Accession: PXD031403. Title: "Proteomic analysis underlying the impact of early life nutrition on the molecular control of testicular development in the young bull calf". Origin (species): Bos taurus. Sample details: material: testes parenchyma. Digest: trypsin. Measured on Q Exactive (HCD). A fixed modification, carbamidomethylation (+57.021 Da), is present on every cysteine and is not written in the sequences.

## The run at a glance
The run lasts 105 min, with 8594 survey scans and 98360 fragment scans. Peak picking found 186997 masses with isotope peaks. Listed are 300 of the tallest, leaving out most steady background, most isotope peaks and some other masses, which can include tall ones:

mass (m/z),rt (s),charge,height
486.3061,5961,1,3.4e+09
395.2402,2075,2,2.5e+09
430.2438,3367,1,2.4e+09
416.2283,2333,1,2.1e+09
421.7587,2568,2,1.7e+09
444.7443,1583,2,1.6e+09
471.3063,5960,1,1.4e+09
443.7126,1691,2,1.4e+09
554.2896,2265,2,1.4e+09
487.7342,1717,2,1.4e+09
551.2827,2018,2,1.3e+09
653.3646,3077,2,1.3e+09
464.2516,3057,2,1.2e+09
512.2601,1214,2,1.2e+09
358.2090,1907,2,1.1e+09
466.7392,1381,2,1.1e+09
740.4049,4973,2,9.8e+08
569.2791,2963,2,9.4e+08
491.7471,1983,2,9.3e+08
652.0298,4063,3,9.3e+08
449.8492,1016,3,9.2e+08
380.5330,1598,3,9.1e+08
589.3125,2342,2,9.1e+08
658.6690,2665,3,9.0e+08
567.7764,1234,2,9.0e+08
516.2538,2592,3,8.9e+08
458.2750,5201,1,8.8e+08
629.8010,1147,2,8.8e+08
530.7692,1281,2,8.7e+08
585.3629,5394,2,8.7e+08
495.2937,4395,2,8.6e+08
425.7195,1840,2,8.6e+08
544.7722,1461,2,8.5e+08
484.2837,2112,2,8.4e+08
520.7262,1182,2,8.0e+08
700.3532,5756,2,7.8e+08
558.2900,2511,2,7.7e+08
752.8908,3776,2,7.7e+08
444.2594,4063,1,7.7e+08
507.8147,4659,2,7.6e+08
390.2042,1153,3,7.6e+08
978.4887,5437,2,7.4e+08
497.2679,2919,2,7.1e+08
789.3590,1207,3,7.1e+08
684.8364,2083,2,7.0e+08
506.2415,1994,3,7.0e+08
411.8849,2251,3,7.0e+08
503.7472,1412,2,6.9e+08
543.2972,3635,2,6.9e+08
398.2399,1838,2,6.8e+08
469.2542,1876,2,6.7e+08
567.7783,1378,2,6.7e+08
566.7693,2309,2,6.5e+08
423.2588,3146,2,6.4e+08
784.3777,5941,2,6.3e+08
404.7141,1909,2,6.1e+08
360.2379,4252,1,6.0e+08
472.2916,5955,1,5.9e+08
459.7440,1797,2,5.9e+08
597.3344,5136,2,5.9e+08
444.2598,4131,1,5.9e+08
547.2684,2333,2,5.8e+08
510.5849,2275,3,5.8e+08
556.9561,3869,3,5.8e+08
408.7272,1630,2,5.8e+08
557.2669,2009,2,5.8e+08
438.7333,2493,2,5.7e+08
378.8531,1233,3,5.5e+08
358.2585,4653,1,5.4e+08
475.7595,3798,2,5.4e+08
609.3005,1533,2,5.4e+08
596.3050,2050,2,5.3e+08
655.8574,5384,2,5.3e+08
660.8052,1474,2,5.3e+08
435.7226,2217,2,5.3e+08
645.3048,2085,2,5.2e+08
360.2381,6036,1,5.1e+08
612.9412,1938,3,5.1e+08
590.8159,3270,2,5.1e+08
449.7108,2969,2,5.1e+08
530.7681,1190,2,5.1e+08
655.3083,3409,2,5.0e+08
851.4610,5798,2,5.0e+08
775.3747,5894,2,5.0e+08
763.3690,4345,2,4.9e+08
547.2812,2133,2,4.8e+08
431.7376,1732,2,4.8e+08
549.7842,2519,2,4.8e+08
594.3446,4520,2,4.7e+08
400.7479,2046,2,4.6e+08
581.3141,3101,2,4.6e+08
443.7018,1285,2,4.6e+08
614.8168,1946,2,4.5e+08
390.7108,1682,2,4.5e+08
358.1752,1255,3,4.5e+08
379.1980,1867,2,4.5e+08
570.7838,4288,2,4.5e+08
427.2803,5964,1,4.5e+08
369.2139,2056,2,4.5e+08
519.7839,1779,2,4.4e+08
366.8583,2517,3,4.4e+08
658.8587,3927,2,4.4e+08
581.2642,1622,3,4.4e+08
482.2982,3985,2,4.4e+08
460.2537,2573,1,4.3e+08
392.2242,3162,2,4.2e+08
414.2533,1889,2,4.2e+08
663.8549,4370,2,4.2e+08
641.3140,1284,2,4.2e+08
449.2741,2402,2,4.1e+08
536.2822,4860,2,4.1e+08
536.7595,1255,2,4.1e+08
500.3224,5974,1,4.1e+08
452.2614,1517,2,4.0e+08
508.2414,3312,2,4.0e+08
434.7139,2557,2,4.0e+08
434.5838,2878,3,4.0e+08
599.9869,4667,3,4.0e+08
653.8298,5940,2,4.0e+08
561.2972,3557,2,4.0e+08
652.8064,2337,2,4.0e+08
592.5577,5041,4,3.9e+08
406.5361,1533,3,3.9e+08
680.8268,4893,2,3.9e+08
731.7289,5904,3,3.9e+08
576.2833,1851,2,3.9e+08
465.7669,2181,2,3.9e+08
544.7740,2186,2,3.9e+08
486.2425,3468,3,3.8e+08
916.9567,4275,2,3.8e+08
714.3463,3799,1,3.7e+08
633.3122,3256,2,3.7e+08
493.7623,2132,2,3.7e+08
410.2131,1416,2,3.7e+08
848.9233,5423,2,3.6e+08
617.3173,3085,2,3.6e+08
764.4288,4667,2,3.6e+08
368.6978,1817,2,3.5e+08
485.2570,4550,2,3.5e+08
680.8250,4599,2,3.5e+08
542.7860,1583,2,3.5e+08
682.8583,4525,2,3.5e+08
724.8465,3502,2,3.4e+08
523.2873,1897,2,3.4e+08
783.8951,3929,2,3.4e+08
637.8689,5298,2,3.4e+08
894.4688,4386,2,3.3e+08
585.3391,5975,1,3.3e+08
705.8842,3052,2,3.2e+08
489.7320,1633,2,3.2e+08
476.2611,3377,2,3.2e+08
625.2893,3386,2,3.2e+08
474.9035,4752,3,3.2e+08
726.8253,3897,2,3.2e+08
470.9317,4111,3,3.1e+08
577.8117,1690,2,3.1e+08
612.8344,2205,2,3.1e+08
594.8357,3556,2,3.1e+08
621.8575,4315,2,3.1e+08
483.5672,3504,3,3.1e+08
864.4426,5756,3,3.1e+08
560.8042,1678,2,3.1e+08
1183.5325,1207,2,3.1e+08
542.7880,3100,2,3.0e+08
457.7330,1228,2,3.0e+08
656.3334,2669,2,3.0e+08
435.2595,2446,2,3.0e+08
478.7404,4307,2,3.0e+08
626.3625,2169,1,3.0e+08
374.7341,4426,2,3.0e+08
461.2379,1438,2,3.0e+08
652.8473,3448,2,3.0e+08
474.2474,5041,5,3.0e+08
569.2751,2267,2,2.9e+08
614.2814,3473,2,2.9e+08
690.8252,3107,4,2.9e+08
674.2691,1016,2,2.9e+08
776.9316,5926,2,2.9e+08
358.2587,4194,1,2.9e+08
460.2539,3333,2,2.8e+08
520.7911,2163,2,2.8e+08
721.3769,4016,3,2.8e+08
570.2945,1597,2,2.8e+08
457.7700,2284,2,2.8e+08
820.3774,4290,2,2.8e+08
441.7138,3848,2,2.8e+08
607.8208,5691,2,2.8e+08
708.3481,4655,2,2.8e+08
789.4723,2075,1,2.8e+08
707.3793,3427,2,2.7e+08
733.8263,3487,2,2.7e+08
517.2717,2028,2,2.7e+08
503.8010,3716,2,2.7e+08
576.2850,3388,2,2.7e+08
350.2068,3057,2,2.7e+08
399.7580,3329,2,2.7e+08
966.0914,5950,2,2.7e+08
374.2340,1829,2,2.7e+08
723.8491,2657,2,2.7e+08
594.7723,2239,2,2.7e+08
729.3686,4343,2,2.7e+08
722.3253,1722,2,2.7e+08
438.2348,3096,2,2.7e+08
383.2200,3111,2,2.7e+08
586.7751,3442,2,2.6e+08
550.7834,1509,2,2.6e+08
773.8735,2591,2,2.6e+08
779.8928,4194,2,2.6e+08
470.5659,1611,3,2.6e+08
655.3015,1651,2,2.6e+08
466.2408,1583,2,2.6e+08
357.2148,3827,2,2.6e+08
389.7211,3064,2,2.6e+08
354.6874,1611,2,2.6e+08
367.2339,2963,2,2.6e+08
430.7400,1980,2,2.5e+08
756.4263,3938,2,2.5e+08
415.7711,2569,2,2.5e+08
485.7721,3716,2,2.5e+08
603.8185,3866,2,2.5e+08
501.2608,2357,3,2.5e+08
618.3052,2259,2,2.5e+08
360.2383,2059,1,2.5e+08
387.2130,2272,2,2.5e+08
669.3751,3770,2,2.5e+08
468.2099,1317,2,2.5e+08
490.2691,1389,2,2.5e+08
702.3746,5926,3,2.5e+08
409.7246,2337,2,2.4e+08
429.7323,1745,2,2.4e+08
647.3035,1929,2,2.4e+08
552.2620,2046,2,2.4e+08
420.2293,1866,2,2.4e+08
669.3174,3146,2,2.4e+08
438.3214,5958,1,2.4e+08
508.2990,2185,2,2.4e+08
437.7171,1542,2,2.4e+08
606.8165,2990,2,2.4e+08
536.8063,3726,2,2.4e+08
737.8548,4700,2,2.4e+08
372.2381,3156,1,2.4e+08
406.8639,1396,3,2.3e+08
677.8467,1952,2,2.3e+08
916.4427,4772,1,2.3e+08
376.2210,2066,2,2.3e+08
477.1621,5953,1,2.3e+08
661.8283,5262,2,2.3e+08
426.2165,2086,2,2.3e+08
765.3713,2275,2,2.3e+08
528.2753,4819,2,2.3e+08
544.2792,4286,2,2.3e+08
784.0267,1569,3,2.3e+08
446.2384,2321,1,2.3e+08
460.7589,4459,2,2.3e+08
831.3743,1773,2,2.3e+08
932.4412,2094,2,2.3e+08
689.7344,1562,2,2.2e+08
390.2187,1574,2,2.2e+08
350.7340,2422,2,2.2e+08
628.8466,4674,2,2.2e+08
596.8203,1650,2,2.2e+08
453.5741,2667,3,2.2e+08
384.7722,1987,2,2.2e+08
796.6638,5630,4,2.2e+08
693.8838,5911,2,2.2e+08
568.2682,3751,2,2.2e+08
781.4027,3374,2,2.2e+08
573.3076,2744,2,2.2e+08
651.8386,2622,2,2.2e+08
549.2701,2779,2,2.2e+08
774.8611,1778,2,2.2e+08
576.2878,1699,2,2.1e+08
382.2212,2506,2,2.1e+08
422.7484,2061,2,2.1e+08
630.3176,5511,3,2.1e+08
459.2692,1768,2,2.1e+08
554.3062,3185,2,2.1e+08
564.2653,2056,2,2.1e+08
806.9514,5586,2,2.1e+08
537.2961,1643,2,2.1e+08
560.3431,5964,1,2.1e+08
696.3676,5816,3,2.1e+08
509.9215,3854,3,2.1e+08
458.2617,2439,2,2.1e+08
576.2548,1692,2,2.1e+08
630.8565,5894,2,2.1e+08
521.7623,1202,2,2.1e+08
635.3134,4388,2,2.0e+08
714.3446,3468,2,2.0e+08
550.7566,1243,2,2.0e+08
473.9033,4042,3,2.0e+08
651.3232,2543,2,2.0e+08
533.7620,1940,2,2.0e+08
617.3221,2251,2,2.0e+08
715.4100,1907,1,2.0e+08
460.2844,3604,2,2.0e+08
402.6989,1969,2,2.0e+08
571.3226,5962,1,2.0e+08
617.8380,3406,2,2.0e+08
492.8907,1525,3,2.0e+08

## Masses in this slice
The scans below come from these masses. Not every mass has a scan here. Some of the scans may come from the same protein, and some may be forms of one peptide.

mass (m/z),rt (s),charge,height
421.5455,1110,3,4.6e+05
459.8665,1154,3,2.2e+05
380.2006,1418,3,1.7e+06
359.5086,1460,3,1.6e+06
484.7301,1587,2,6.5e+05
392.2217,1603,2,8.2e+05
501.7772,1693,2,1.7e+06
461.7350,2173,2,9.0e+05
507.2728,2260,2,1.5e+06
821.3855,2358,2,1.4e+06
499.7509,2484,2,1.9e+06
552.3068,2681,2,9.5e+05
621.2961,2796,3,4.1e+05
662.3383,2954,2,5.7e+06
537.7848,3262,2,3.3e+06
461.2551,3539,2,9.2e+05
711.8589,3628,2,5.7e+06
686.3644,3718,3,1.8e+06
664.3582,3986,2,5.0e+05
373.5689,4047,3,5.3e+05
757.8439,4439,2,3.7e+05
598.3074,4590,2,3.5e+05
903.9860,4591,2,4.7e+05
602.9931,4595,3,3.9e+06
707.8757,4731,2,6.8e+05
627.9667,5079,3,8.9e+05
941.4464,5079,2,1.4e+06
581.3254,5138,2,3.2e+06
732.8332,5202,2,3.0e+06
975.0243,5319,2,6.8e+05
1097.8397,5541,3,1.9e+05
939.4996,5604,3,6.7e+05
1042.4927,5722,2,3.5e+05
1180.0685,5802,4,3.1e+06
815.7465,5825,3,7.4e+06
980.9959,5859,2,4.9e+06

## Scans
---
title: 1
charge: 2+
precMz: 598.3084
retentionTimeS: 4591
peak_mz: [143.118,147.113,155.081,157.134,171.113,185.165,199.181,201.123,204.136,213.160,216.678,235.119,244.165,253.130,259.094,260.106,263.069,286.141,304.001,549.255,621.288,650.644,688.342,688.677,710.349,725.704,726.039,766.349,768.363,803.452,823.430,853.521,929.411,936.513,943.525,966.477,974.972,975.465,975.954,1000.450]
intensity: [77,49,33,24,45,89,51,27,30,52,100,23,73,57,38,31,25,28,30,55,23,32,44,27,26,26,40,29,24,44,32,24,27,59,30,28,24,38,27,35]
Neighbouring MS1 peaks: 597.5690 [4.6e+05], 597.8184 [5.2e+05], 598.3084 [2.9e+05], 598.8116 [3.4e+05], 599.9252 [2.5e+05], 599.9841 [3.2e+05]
Assignments: b2 at 260.11; y6 at 710.35; y7 at 823.43; y8 at 936.51
Best match: MQLLETAFSR (confidence 90%)

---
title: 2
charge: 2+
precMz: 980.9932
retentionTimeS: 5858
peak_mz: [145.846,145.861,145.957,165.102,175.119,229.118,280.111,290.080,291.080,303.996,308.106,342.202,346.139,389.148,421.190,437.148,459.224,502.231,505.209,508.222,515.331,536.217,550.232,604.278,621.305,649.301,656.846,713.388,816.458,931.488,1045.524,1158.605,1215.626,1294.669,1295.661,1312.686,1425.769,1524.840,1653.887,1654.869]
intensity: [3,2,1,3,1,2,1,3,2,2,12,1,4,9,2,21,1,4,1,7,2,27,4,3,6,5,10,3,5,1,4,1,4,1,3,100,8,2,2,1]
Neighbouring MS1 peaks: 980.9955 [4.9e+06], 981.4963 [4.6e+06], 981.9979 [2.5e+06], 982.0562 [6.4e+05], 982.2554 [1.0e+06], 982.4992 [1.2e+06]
Assignments: y1 at 175.12; internal EV at 229.12; a2 at 280.11; internal CE at 290.08; b2 at 308.11; internal EVI at 342.20; internal CEV at 389.15; b3 at 437.15; internal CEVI at 502.23; a4 at 508.22; y4 at 515.33; b4 at 536.22; a5 at 621.31; b5 at 649.30; y12^2 at 656.85; y13^2 at 713.39; y7 at 816.46; y8 at 931.49; y9 at 1045.52; y10 at 1158.61; y11 at 1215.63; y12-18 at 1294.67; y12-17 at 1295.66; y12 at 1312.69; y13 at 1425.77; y14 at 1524.84; y15 at 1653.89
Best match: FCEVIPGLNDTAENLLR (confidence 99%)

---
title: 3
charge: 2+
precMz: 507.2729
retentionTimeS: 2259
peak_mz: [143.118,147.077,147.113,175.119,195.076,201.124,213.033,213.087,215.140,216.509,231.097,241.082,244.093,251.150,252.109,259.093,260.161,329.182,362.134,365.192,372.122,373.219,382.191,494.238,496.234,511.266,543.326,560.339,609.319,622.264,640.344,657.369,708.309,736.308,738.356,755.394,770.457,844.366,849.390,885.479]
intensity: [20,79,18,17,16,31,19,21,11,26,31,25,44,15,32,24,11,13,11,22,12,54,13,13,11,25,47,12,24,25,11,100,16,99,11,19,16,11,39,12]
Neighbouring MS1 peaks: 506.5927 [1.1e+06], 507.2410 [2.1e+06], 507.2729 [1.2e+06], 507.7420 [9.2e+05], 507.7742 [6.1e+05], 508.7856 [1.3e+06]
Assignments: y1 at 175.12; b3 at 244.09; y3 at 373.22; y5 at 543.33; y6-17 at 640.34; y6 at 657.37; y7 at 770.46; y8 at 885.48
Best match: GADINGLPTR (confidence 99%)

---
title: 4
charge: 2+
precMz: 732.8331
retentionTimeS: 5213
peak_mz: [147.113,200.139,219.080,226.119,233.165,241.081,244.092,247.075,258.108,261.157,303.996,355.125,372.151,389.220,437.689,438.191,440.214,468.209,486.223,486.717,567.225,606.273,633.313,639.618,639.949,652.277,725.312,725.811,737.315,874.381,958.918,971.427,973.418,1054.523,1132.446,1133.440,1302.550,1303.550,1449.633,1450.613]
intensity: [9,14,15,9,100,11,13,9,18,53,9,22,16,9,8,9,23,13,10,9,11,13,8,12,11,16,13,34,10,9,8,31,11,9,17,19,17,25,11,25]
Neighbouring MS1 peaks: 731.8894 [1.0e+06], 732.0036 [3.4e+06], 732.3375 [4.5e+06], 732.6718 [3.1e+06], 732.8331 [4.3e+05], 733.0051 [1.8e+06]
Assignments: none
Best match: not identified

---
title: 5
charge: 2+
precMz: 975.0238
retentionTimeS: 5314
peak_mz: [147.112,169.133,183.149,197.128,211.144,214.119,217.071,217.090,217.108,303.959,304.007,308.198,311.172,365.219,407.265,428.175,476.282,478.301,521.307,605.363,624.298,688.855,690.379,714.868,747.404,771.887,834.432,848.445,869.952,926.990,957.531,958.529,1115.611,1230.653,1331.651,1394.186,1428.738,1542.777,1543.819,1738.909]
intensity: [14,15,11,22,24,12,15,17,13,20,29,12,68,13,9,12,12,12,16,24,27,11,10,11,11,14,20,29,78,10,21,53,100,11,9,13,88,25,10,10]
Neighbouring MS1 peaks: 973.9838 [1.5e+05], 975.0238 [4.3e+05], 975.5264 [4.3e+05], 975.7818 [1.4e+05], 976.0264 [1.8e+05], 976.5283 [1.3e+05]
Assignments: y1 at 147.11; internal PV-28 at 169.13; a2 at 183.15; internal PV at 197.13; b2 at 211.14; internal VN at 214.12; b3 at 308.20; internal PVN at 311.17; y3 at 365.22; b4 at 407.27; internal NPTD at 428.18; y4 at 478.30; b5 at 521.31; internal PVNPTD at 624.30; y6 at 690.38; y14^2 at 714.87; y7 at 747.40; y15^2 at 771.89; b8 at 834.43; y8 at 848.45; y17^2 at 869.95; y11 at 1115.61; y12 at 1230.65; y14 at 1428.74; y15 at 1542.78; y17 at 1738.91
Best match: PLPVNPTDPAVTGPDIFAK (confidence 99%)

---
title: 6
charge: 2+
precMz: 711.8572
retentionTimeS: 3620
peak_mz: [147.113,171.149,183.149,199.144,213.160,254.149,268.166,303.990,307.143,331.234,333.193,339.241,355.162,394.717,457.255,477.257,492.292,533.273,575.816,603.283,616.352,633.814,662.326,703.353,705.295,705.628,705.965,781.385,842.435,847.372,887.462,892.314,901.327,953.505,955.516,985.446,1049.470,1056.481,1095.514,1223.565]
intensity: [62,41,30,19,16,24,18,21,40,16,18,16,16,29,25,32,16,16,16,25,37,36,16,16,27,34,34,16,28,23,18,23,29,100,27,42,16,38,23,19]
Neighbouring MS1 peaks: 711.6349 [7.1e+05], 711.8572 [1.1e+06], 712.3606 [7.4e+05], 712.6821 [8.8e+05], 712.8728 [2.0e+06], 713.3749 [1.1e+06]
Assignments: y1 at 147.11; b3 at 254.15; internal GPL at 268.17; y2 at 307.14; y5 at 616.35; y11^2 at 633.81; y12^2 at 662.33; p-17^2 at 703.35; y8-98 at 887.46; y8 at 985.45; y9 at 1056.48
Best match: VGPLATTS(+79.97)PVLCK (confidence 95%)

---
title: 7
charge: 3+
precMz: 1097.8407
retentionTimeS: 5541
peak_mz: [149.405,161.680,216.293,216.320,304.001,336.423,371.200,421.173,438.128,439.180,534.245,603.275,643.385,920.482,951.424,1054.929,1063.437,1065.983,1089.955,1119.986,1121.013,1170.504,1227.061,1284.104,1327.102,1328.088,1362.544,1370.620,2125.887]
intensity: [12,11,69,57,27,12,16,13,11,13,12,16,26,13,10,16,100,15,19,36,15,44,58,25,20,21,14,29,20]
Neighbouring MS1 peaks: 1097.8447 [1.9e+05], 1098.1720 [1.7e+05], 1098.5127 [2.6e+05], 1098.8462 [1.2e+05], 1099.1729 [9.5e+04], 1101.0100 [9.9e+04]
Assignments: y3 at 371.20; b4-18 at 421.17; b4 at 439.18; y18-17^2 at 1054.93; y18^2 at 1063.44; y19^2 at 1119.99; y20^2 at 1170.50; y23^2 at 1327.10; y24^2 at 1370.62; y18 at 2125.89
Best match: STYSLSSILTLPSSEYQ(+0.98)SHDAYTCEVSHK (confidence 70%); alternatively anything else (confidence 30%)

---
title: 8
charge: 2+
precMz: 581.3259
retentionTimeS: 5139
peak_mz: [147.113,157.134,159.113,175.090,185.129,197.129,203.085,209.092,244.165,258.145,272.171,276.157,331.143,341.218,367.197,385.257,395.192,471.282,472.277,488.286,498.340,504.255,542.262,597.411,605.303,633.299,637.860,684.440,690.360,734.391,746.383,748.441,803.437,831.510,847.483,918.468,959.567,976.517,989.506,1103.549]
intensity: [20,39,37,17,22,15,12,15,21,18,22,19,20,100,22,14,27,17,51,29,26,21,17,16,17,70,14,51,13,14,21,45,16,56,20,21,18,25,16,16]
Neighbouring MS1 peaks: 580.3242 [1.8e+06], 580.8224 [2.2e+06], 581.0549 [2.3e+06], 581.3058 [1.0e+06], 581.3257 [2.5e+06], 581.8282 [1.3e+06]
Assignments: a2 at 175.09; b2 at 203.09; y2 at 272.17; b3 at 331.14; y3 at 385.26; y8-18^2 at 471.28; y4 at 498.34; y5 at 597.41; y6 at 684.44; y7 at 831.51; y8 at 959.57
Best match: MAQFSVLLPR (confidence 99%)
Likely co-fragmented peptide: ARFEELNADLFRGTLDPVEK (4+), giving y1 at 147.11; y2 at 276.16; y4 at 472.28; b4 at 504.26; b5 at 633.30; b6 at 746.38

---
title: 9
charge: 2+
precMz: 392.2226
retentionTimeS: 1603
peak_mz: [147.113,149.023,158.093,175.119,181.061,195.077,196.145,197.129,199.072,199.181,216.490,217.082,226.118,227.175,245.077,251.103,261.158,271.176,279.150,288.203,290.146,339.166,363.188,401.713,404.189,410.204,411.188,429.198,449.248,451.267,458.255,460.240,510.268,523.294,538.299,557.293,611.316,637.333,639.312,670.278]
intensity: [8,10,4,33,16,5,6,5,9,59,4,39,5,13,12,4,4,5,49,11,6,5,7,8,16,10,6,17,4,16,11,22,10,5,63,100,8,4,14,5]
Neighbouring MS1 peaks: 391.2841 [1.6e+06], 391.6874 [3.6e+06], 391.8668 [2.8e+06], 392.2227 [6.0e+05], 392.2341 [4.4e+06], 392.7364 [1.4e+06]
Assignments: y1 at 147.11; y2 at 261.16; b4 at 410.20; b5 at 523.29; b6 at 637.33
Best match: (-17.03)-QGIQLNK (confidence 50%); alternatively anything else (confidence 50%)

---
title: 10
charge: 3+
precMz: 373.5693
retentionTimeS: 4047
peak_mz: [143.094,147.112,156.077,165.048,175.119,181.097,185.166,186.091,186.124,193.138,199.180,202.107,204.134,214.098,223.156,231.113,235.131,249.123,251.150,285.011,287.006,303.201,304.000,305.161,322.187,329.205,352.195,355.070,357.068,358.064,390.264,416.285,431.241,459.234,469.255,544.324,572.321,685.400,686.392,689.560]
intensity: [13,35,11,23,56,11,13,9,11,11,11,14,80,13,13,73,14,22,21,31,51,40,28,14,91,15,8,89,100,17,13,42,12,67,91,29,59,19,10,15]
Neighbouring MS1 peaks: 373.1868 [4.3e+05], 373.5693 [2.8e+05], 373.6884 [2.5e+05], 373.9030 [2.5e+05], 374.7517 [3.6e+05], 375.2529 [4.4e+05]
Assignments: y1 at 147.11; y2-18 at 186.12; y2 at 204.13; y3 at 303.20; y7^2 at 390.26; y4 at 416.29; b4-18 at 459.23; b5-18 at 572.32; b6-18 at 685.40
Best match: EPLHIILVGK (confidence 99%)

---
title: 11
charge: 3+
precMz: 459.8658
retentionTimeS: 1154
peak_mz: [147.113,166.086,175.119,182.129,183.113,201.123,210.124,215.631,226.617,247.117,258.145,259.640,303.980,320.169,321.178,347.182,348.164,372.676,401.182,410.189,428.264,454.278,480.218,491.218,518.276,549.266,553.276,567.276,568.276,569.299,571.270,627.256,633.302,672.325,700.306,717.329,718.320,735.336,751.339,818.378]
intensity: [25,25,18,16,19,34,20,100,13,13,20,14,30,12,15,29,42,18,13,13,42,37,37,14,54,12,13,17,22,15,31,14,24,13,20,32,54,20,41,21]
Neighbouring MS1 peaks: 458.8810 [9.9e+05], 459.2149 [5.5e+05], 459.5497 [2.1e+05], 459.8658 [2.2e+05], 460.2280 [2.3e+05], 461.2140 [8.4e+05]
Assignments: y1 at 175.12; b4 at 480.22; y4 at 491.22; b5 at 627.26; y6 at 751.34
Best match: HQDVM(+15.99)PYDSNR (confidence 90%)

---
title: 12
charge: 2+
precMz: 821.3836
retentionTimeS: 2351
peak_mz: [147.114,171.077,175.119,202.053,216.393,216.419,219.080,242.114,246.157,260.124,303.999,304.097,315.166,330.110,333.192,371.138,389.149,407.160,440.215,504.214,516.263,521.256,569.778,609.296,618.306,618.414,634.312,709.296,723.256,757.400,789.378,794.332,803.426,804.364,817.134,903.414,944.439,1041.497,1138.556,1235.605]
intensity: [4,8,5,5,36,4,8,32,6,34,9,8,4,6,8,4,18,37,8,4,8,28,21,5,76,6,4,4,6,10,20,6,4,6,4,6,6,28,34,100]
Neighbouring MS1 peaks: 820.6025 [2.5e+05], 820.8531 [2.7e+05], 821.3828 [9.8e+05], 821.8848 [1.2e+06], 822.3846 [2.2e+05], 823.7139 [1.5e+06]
Assignments: y1 at 147.11; b2-18 at 171.08; internal AM(+15.99) at 219.08; b3-18 at 242.11; b3 at 260.12; y2 at 333.19; b4-18 at 389.15; b4 at 407.16; b5-64 at 440.22; b5 at 504.21; y10^2 at 521.26; y11^2 at 569.78; y12-18^2 at 609.30; y12^2 at 618.31; p-64^2 at 789.38; y9 at 944.44; y10 at 1041.50; y11 at 1138.56; y12 at 1235.61
Best match: STAM(+15.99)PPPPGSSGPEWK (confidence 90%)

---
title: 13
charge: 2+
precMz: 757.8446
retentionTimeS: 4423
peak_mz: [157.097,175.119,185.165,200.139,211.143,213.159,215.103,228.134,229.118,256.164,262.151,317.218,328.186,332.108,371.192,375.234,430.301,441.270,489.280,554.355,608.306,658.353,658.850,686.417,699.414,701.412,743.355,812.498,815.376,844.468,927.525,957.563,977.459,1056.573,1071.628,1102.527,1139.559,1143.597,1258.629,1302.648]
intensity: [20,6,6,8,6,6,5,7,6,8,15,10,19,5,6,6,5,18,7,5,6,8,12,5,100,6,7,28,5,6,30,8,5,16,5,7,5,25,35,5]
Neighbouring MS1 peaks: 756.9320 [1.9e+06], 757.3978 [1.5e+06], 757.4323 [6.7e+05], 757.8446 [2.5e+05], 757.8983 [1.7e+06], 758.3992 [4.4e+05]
Assignments: y7 at 743.36; y9 at 977.46
Best match: FNFESFPESPADK (confidence 60%); alternatively CGDSFRQSSNLSR as its M+1 isotope (confidence 5%); alternatively anything else (confidence 35%)

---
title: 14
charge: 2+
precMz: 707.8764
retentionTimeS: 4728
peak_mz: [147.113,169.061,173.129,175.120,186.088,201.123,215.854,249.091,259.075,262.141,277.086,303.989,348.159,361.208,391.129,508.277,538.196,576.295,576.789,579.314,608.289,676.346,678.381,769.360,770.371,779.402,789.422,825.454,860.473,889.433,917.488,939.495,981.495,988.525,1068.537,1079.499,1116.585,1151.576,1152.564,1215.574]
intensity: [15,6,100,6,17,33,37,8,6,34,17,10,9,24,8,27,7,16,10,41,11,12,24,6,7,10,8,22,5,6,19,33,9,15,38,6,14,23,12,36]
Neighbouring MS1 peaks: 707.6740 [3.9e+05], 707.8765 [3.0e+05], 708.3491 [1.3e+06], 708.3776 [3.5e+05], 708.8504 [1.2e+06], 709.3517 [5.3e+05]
Assignments: b2-17 at 169.06; y1 at 175.12; b2 at 186.09; y5 at 676.35; y6 at 789.42; y7 at 860.47; y8 at 917.49; y9 at 988.53; y11 at 1116.59
Best match: GQLGAAGALDTVWR (confidence 90%)
Likely co-fragmented peptide: TVM(+15.99)ENFVAFVDK (2+), giving y1 at 147.11; b2 at 201.12; y2 at 262.14; b3 at 348.16; y3 at 361.21; y4 at 508.28; y5 at 579.31; y6 at 678.38; y7 at 825.45; y8 at 939.50; y9 at 1068.54; y10 at 1215.57

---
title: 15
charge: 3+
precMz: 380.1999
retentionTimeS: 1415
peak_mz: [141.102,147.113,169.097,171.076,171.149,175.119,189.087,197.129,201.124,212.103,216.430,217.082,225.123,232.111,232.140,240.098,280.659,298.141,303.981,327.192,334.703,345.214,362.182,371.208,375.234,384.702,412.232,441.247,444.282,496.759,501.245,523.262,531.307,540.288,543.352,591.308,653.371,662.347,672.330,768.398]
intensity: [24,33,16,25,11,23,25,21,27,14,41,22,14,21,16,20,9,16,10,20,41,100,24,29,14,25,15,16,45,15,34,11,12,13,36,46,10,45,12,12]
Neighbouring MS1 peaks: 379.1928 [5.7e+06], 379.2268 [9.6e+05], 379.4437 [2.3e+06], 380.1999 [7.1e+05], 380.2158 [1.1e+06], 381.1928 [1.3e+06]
Assignments: y1 at 147.11; b2-18 at 240.10; y5^2 at 327.19; y6^2 at 384.70; y3 at 412.23; y7^2 at 441.25; y8-17^2 at 496.76; y4-17 at 523.26; y4 at 540.29; y5 at 653.37; y6 at 768.40
Best match: EQLDLQHQK (confidence 99%)

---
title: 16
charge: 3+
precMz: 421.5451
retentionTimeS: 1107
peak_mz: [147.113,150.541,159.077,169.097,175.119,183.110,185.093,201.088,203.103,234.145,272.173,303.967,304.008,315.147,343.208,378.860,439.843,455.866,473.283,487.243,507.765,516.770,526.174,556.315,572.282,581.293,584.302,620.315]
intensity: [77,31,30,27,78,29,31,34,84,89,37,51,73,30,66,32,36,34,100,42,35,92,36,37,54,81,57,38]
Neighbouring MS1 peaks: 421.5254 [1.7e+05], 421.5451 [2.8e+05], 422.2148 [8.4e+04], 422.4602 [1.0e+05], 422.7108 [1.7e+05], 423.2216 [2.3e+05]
Assignments: none
Best match: none found

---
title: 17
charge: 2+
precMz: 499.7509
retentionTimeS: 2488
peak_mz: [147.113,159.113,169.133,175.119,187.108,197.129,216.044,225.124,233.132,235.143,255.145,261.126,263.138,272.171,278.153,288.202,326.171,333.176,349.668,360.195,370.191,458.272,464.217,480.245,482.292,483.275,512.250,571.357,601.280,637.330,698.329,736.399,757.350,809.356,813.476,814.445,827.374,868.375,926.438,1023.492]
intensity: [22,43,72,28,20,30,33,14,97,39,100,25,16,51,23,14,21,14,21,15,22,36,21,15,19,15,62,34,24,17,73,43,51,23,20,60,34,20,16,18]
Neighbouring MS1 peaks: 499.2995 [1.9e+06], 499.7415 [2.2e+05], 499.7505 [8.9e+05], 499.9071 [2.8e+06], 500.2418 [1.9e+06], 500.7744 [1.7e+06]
Assignments: y1 at 147.11; b2-17 at 225.12; y3 at 333.18; y4 at 480.25; y6 at 757.35; y7-17 at 868.38
Best match: LQNYFGEK (confidence 90%)
Likely co-fragmented peptide: M(+15.99)IVDPVEPHGEMK (3+), giving b2 at 261.13; y2 at 278.15; b3 at 360.20; y4 at 464.22; y5 at 601.28; y6 at 698.33; y7 at 827.37; y8 at 926.44; y9 at 1023.49

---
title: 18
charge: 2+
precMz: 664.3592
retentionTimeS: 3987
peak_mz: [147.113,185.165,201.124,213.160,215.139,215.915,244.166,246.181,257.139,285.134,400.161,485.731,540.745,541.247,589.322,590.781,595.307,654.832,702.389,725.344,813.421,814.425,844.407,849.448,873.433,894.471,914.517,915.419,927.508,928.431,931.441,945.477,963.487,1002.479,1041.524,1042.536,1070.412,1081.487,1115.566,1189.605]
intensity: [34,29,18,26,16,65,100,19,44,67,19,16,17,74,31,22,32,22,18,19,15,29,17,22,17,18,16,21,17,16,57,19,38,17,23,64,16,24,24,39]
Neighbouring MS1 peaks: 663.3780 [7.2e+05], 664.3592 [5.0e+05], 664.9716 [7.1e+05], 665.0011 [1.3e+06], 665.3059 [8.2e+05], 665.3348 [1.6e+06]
Assignments: y1 at 147.11; a2 at 185.17; b2 at 213.16; y2 at 244.17; y8 at 873.43; y9 at 1002.48; y10 at 1115.57
Best match: VLLEELANSDPK (confidence 90%)

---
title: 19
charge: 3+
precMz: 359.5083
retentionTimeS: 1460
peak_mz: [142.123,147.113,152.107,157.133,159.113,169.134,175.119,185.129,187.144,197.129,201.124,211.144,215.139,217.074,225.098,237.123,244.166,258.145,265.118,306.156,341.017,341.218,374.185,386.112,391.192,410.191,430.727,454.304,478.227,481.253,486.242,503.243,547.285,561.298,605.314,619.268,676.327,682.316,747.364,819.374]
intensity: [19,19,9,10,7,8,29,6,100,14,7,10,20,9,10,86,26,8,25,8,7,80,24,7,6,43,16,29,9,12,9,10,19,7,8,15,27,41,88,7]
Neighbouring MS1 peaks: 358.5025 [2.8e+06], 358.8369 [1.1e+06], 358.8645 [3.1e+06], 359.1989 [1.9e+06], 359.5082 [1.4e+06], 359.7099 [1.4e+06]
Assignments: y1 at 175.12; b3 at 258.15; y3 at 391.19; y7^2 at 410.19; y4 at 478.23; y9^2 at 503.24; y6 at 682.32; y7 at 819.37
Best match: ASVHGFSTDR (confidence 99%)

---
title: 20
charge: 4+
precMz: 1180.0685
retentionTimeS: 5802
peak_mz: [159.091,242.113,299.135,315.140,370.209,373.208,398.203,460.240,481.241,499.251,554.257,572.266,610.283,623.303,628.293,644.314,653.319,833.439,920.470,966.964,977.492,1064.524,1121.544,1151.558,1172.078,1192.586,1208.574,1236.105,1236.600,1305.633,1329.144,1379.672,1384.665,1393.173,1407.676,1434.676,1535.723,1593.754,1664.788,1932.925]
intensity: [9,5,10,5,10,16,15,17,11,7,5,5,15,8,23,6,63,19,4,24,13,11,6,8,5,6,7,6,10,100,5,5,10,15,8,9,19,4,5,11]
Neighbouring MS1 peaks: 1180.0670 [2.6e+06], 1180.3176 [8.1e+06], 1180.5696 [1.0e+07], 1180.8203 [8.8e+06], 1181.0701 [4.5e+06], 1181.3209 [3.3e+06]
Assignments: none
Best match: unidentified

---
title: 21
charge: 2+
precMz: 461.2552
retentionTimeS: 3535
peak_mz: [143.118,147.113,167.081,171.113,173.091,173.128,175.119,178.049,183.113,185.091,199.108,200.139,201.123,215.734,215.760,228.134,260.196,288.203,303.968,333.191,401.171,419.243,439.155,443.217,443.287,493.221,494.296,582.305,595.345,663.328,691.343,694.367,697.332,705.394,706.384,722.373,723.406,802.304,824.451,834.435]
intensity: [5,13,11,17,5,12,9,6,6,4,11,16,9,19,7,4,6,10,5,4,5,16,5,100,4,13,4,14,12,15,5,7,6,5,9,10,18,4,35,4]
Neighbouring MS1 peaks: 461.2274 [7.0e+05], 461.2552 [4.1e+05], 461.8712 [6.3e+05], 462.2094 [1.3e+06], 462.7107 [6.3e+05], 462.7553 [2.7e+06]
Assignments: y1 at 147.11; a2 at 171.11; b2 at 199.11; y2 at 260.20; y4 at 494.30; y5 at 595.35; y6-18 at 705.39; y6 at 723.41; y7 at 824.45
Best match: PTQTSFLK (confidence 99%)

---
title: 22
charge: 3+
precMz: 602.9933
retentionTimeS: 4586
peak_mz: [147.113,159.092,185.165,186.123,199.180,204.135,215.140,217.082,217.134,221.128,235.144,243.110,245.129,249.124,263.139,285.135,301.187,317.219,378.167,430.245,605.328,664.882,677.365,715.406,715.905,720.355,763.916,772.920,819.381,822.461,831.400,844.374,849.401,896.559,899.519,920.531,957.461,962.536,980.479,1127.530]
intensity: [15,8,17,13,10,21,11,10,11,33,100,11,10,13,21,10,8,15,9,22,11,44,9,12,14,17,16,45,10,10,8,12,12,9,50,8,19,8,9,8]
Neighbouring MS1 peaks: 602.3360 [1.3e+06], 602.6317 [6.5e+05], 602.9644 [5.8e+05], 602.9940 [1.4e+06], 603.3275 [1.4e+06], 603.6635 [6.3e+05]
Assignments: y1 at 147.11; y2-18 at 186.12; y2 at 204.14; internal DT at 217.08; a2 at 235.14; b2-18 at 245.13; b2 at 263.14; y3 at 317.22; b3 at 378.17; internal PFGK at 430.25; y13^2 at 664.88; y14^2 at 715.41; y14^2 M+1 at 715.91; y15-18^2 at 763.92; y15^2 at 772.92; y16^2 at 822.46; y9 at 899.52
Best match: YVDTPFGKPSDALVLGK (confidence 99%)

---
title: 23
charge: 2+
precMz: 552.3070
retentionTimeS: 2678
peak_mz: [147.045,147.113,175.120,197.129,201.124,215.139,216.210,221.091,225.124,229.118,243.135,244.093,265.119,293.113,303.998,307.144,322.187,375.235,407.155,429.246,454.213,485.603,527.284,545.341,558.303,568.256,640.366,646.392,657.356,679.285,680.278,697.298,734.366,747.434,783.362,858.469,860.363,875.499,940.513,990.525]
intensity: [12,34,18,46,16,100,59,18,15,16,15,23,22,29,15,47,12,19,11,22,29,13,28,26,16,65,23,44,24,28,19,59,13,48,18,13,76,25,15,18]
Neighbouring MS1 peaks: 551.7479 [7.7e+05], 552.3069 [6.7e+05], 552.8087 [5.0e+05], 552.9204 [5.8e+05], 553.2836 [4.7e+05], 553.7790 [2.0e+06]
Assignments: y1 at 175.12; a2 at 201.12; b2 at 229.12; y3 at 375.24; y8-18^2 at 429.25; y5 at 545.34; y6 at 646.39; y7 at 747.43; y8-17 at 858.47; y8 at 875.50; y9 at 990.53
Best match: LDQTTGLSIR (confidence 99%)

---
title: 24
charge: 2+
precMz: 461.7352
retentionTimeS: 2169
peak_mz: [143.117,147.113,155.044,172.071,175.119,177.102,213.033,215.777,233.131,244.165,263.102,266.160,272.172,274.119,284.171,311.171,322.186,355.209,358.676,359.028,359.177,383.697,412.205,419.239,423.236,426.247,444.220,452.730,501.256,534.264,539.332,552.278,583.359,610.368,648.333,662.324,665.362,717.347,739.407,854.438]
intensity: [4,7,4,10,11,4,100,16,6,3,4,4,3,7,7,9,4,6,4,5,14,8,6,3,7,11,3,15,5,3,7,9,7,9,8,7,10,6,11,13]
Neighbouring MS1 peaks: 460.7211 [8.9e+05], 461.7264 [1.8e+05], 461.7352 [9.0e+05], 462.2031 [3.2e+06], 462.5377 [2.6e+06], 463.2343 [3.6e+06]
Assignments: y1 at 175.12; y2 at 322.19; y3 at 423.24; p-18^2 at 452.73; y4-18 at 534.26; y4 at 552.28; y5-17 at 648.33; y5 at 665.36
Best match: QELETFR (confidence 99%)

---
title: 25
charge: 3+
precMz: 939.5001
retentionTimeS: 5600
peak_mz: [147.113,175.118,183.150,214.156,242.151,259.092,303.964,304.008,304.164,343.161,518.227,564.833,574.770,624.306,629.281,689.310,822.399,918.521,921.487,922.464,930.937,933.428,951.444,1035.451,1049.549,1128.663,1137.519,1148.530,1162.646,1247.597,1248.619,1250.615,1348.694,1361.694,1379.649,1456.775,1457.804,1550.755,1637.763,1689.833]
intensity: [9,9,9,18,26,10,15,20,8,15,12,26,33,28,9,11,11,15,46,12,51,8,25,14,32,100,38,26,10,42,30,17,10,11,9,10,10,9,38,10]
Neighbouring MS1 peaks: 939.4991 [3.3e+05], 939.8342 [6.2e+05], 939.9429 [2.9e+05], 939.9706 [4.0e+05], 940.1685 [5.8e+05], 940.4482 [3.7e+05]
Assignments: y1 at 147.11; internal LGGD at 343.16; b9^2 at 518.23; y11^2 at 564.83; b10^2 at 574.77; b11^2 at 624.31; y9 at 918.52; b9 at 1035.45; y11 at 1128.66; b10 at 1148.53; b11 at 1247.60; y15 at 1456.78
Best match: NHLPQDSQDLVLGGDVPISSIQATIAK (confidence 90%)
Likely co-fragmented peptide: QIEEELWEEEFIER (2+), giving y1 at 175.12; b2 at 242.15; b5 at 629.28; y6 at 822.40; y7 at 951.44; y8 at 1137.52; y10 at 1379.65

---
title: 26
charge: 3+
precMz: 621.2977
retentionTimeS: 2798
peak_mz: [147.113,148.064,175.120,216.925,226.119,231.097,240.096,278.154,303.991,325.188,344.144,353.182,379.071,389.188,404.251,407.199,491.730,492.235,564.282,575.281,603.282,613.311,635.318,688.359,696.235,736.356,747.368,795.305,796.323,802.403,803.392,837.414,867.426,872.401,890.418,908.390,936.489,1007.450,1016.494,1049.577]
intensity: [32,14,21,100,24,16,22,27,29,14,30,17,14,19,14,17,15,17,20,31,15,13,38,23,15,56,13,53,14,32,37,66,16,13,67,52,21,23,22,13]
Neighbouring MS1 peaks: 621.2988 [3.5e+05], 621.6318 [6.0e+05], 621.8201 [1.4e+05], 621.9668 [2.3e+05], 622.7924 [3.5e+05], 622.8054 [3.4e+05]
Assignments: y1 at 147.11; a2 at 231.10; y4 at 404.25; y5 at 564.28; y6 at 635.32; b6-18 at 696.24; b7-18 at 795.31; y15^2 at 802.40; y8 at 837.41; b8-18 at 908.39; y9 at 936.49; y10 at 1049.58
Best match: EEGCTHVIVTTACGSLK (confidence 99%)

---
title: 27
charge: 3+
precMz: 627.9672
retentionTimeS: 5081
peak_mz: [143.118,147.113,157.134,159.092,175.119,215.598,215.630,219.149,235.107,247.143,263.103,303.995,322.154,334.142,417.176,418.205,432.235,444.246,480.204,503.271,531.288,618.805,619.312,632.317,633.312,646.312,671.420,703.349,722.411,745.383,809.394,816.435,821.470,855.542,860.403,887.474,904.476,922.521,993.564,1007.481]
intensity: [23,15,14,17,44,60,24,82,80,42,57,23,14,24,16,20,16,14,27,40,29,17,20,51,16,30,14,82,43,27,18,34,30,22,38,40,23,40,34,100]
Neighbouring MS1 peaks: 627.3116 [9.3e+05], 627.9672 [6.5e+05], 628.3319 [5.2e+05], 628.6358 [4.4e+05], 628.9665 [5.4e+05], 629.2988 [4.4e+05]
Assignments: a2 at 143.12; Imm-W at 159.09; y1 at 175.12; y3 at 432.24; y8^2 at 444.25; y4 at 503.27; y5 at 632.32; y12^2 at 646.31; y6 at 703.35; y7 at 816.44; y8 at 887.47
Best match: AVCM(+15.99)LSN(+0.98)TTAIAEAWAR (confidence 90%)

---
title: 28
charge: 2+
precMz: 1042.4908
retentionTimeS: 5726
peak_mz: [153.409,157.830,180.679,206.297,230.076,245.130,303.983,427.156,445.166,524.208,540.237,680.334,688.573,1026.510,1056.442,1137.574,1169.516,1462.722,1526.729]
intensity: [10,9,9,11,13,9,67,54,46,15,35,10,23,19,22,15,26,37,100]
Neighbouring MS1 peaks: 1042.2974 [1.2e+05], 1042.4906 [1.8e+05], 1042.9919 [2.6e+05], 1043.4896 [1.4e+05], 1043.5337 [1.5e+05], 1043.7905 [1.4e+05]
Assignments: b2 at 230.08; internal PF at 245.13; b4-18 at 427.16; b4 at 445.17; b5-18 at 540.24; y6 at 680.33; y9 at 1056.44; y10 at 1169.52; y13-64 at 1462.72; y13 at 1526.73
Best match: DNNTLPFILCDTM(+15.99)GLSEK (confidence 90%)

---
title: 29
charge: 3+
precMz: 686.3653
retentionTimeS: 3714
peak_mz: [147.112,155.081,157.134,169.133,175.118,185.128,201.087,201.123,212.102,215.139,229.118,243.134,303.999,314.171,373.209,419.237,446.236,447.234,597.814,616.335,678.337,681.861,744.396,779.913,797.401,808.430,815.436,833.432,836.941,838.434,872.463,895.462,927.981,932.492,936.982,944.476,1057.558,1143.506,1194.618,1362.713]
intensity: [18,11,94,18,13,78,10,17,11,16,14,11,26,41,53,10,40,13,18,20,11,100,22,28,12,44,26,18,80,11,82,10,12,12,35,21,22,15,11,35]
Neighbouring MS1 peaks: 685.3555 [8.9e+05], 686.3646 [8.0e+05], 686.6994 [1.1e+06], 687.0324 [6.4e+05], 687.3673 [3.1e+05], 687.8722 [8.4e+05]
Assignments: internal GP at 155.08; a2 at 157.13; y1 at 175.12; b2 at 185.13; internal EA at 201.09; internal GGP at 212.10; internal LE-28 at 215.14; internal LE at 243.13; b3 at 314.17; internal PAHL at 419.24; y4 at 446.24; y12^2 at 597.81; y6 at 616.34; y14^2 at 681.86; y8 at 744.40; y16^2 at 779.91; y17^2 at 808.43; y9 at 815.44; y18^2 at 836.94; y19^2 at 872.46; y20-18^2 at 927.98; y20^2 at 936.98; y10 at 944.48; y11 at 1057.56; y12 at 1194.62; y14 at 1362.71
Best match: ALEAGGPVPAHLEAGAGLPSSR (confidence 99%)

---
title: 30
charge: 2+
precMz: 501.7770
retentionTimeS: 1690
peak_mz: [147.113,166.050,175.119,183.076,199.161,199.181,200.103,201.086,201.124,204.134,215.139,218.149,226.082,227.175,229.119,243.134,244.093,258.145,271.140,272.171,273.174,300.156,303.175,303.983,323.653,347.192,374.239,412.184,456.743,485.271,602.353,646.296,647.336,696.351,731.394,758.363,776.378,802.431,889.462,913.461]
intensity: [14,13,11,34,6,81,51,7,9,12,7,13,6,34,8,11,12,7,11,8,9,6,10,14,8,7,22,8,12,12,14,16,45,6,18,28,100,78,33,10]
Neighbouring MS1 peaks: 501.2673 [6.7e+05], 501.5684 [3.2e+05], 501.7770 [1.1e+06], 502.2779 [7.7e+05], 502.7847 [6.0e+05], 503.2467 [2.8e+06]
Assignments: y1 at 147.11; internal EA-18 at 183.08; a2 at 199.18; internal EA at 201.09; y2-17 at 201.12; internal LE-28 at 215.14; y2 at 218.15; b2 at 227.18; internal VE at 229.12; internal LE at 243.13; internal LEG at 300.16; y3 at 347.19; y5-18 at 485.27; y7 at 647.34; y8-18 at 758.36; y8 at 776.38; y9 at 889.46
Best match: ILEGSGVEAK (confidence 99%)

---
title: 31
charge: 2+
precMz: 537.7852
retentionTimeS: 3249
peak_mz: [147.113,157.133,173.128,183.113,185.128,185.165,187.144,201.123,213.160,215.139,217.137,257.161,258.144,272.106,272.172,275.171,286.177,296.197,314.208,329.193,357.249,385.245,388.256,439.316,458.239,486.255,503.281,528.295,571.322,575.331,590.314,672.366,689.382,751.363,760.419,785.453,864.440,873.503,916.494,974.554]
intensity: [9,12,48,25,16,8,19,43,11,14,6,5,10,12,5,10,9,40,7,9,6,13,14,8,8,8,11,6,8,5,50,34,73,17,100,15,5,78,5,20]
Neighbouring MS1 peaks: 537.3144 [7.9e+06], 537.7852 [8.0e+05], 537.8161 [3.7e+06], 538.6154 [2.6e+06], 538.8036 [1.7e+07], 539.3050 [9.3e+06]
Assignments: b3-18 at 272.11; y2 at 272.17; y3 at 329.19; y4 at 458.24; y5 at 571.32; y6 at 672.37; y7 at 785.45; y8 at 916.49
Best match: GTMITIEGPR (confidence 90%)

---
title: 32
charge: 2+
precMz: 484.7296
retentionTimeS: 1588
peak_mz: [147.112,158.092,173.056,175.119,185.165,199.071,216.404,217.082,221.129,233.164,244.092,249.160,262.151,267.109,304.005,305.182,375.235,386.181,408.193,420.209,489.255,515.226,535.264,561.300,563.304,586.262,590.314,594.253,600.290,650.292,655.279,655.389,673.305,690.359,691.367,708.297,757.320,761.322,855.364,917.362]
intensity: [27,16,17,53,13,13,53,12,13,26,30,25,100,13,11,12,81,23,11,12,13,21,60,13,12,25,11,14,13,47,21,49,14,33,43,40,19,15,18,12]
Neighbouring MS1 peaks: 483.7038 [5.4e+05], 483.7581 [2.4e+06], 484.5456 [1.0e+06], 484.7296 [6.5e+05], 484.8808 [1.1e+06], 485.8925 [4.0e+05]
Assignments: y1 at 147.11; a2 at 233.16; y3 at 408.19; y5 at 594.25; y6 at 708.30; y7 at 855.36
Best match: LFNGECTK (confidence 90%)
Likely co-fragmented peptide: TFHEASEDCISR (3+), giving y1 at 175.12; y2 at 262.15; y3 at 375.24; b3 at 386.18; b4 at 515.23; y4 at 535.26; b5 at 586.26; y5 at 650.29; b8 at 917.36

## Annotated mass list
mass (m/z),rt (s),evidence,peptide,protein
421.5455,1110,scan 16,unassigned,-
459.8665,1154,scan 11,HQDVM(+15.99)PYDSNR,PTPN23
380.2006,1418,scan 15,EQLDLQHQK,MAD1L1
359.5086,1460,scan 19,ASVHGFSTDR,IFI44
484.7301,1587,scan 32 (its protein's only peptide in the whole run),LFNGECTK,SC5D (rests on one peptide)
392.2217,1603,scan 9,(-17.03)-QGIQLNK (uncertain),"WAS, if the peptide is right"
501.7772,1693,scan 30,ILEGSGVEAK,TCAF1
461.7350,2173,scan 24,QELETFR,PTPN23
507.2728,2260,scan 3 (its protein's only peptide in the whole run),GADINGLPTR,UPF0729 protein C18orf32 homolog (Q3ZC78) (rests on one peptide)
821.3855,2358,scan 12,STAM(+15.99)PPPPGSSGPEWK,SCO1
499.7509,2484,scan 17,LQNYFGEK,IFI44
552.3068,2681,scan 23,LDQTTGLSIR,MAD1L1
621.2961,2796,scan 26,EEGCTHVIVTTACGSLK,MTAP
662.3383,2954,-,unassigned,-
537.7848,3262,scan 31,GTMITIEGPR,MTAP
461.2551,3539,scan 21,PTQTSFLK,NDRG2
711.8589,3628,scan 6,VGPLATTS(+79.97)PVLCK,ISYNA1
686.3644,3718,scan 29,ALEAGGPVPAHLEAGAGLPSSR,MAD1L1
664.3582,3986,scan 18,VLLEELANSDPK,KDM2A
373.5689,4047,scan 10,EPLHIILVGK,GIMAP8
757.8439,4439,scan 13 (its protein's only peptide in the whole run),FNFESFPESPADK (uncertain),"TRAPPC9, if the peptide is right (rests on one peptide)"
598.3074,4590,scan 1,MQLLETAFSR,MAD1L1
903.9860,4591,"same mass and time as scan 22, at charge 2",YVDTPFGKPSDALVLGK,MTAP
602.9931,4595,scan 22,YVDTPFGKPSDALVLGK,MTAP
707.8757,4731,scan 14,GQLGAAGALDTVWR,PTPN23
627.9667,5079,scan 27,AVCM(+15.99)LSN(+0.98)TTAIAEAWAR,Tubulin alpha-1B chain (P81947) (or a close relative)
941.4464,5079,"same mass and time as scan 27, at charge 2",AVCM(+15.99)LSN(+0.98)TTAIAEAWAR,Tubulin alpha-1B chain (P81947) (or a close relative)
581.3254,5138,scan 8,MAQFSVLLPR,MTAP
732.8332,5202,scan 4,unassigned,-
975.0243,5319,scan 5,PLPVNPTDPAVTGPDIFAK,PTPN23
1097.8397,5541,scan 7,STYSLSSILTLPSSEYQ(+0.98)SHDAYTCEVSHK (uncertain),"IGK, if the peptide is right"
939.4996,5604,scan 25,NHLPQDSQDLVLGGDVPISSIQATIAK,PTPN23
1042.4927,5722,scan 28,DNNTLPFILCDTM(+15.99)GLSEK,IFI44
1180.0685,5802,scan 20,unassigned,-
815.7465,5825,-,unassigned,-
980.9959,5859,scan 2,FCEVIPGLNDTAENLLR,ISYNA1

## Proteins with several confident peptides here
- Scans 1, 15, 23 and 29: 4 peptides of Mitotic spindle assembly checkpoint protein MAD1 (MAD1L1, A0A3Q1MWV1). These scans cover residues 254-262, 382-391, 639-660 and 736-745 of its 779 residues.
- Scans 2 and 6: 2 peptides of Inositol-3-phosphate synthase 1 (ISYNA1, Q2NL29). These scans cover residues 234-250 and 516-528 of its 557 residues.
- Scans 5, 11, 14, 24 and 25: 5 peptides of Tyrosine-protein phosphatase non-receptor type 23 (PTPN23, E1BIU7). These scans cover residues 341-359, 1157-1177, 1204-1214 and 1459-1485 of its 1617 residues.
- Scans 8, 22, 26 and 31: 4 peptides of S-methyl-5'-thioadenosine phosphorylase (MTAP, Q3MHF7). These scans cover residues 33-49, 83-99, 167-176 and 273-282 of its 283 residues.
- Scans 17, 19 and 28: 3 peptides of Interferon induced protein 44 (IFI44, A0A3Q1M1V5). These scans cover residues 15-22, 30-39 and 255-272 of its 442 residues.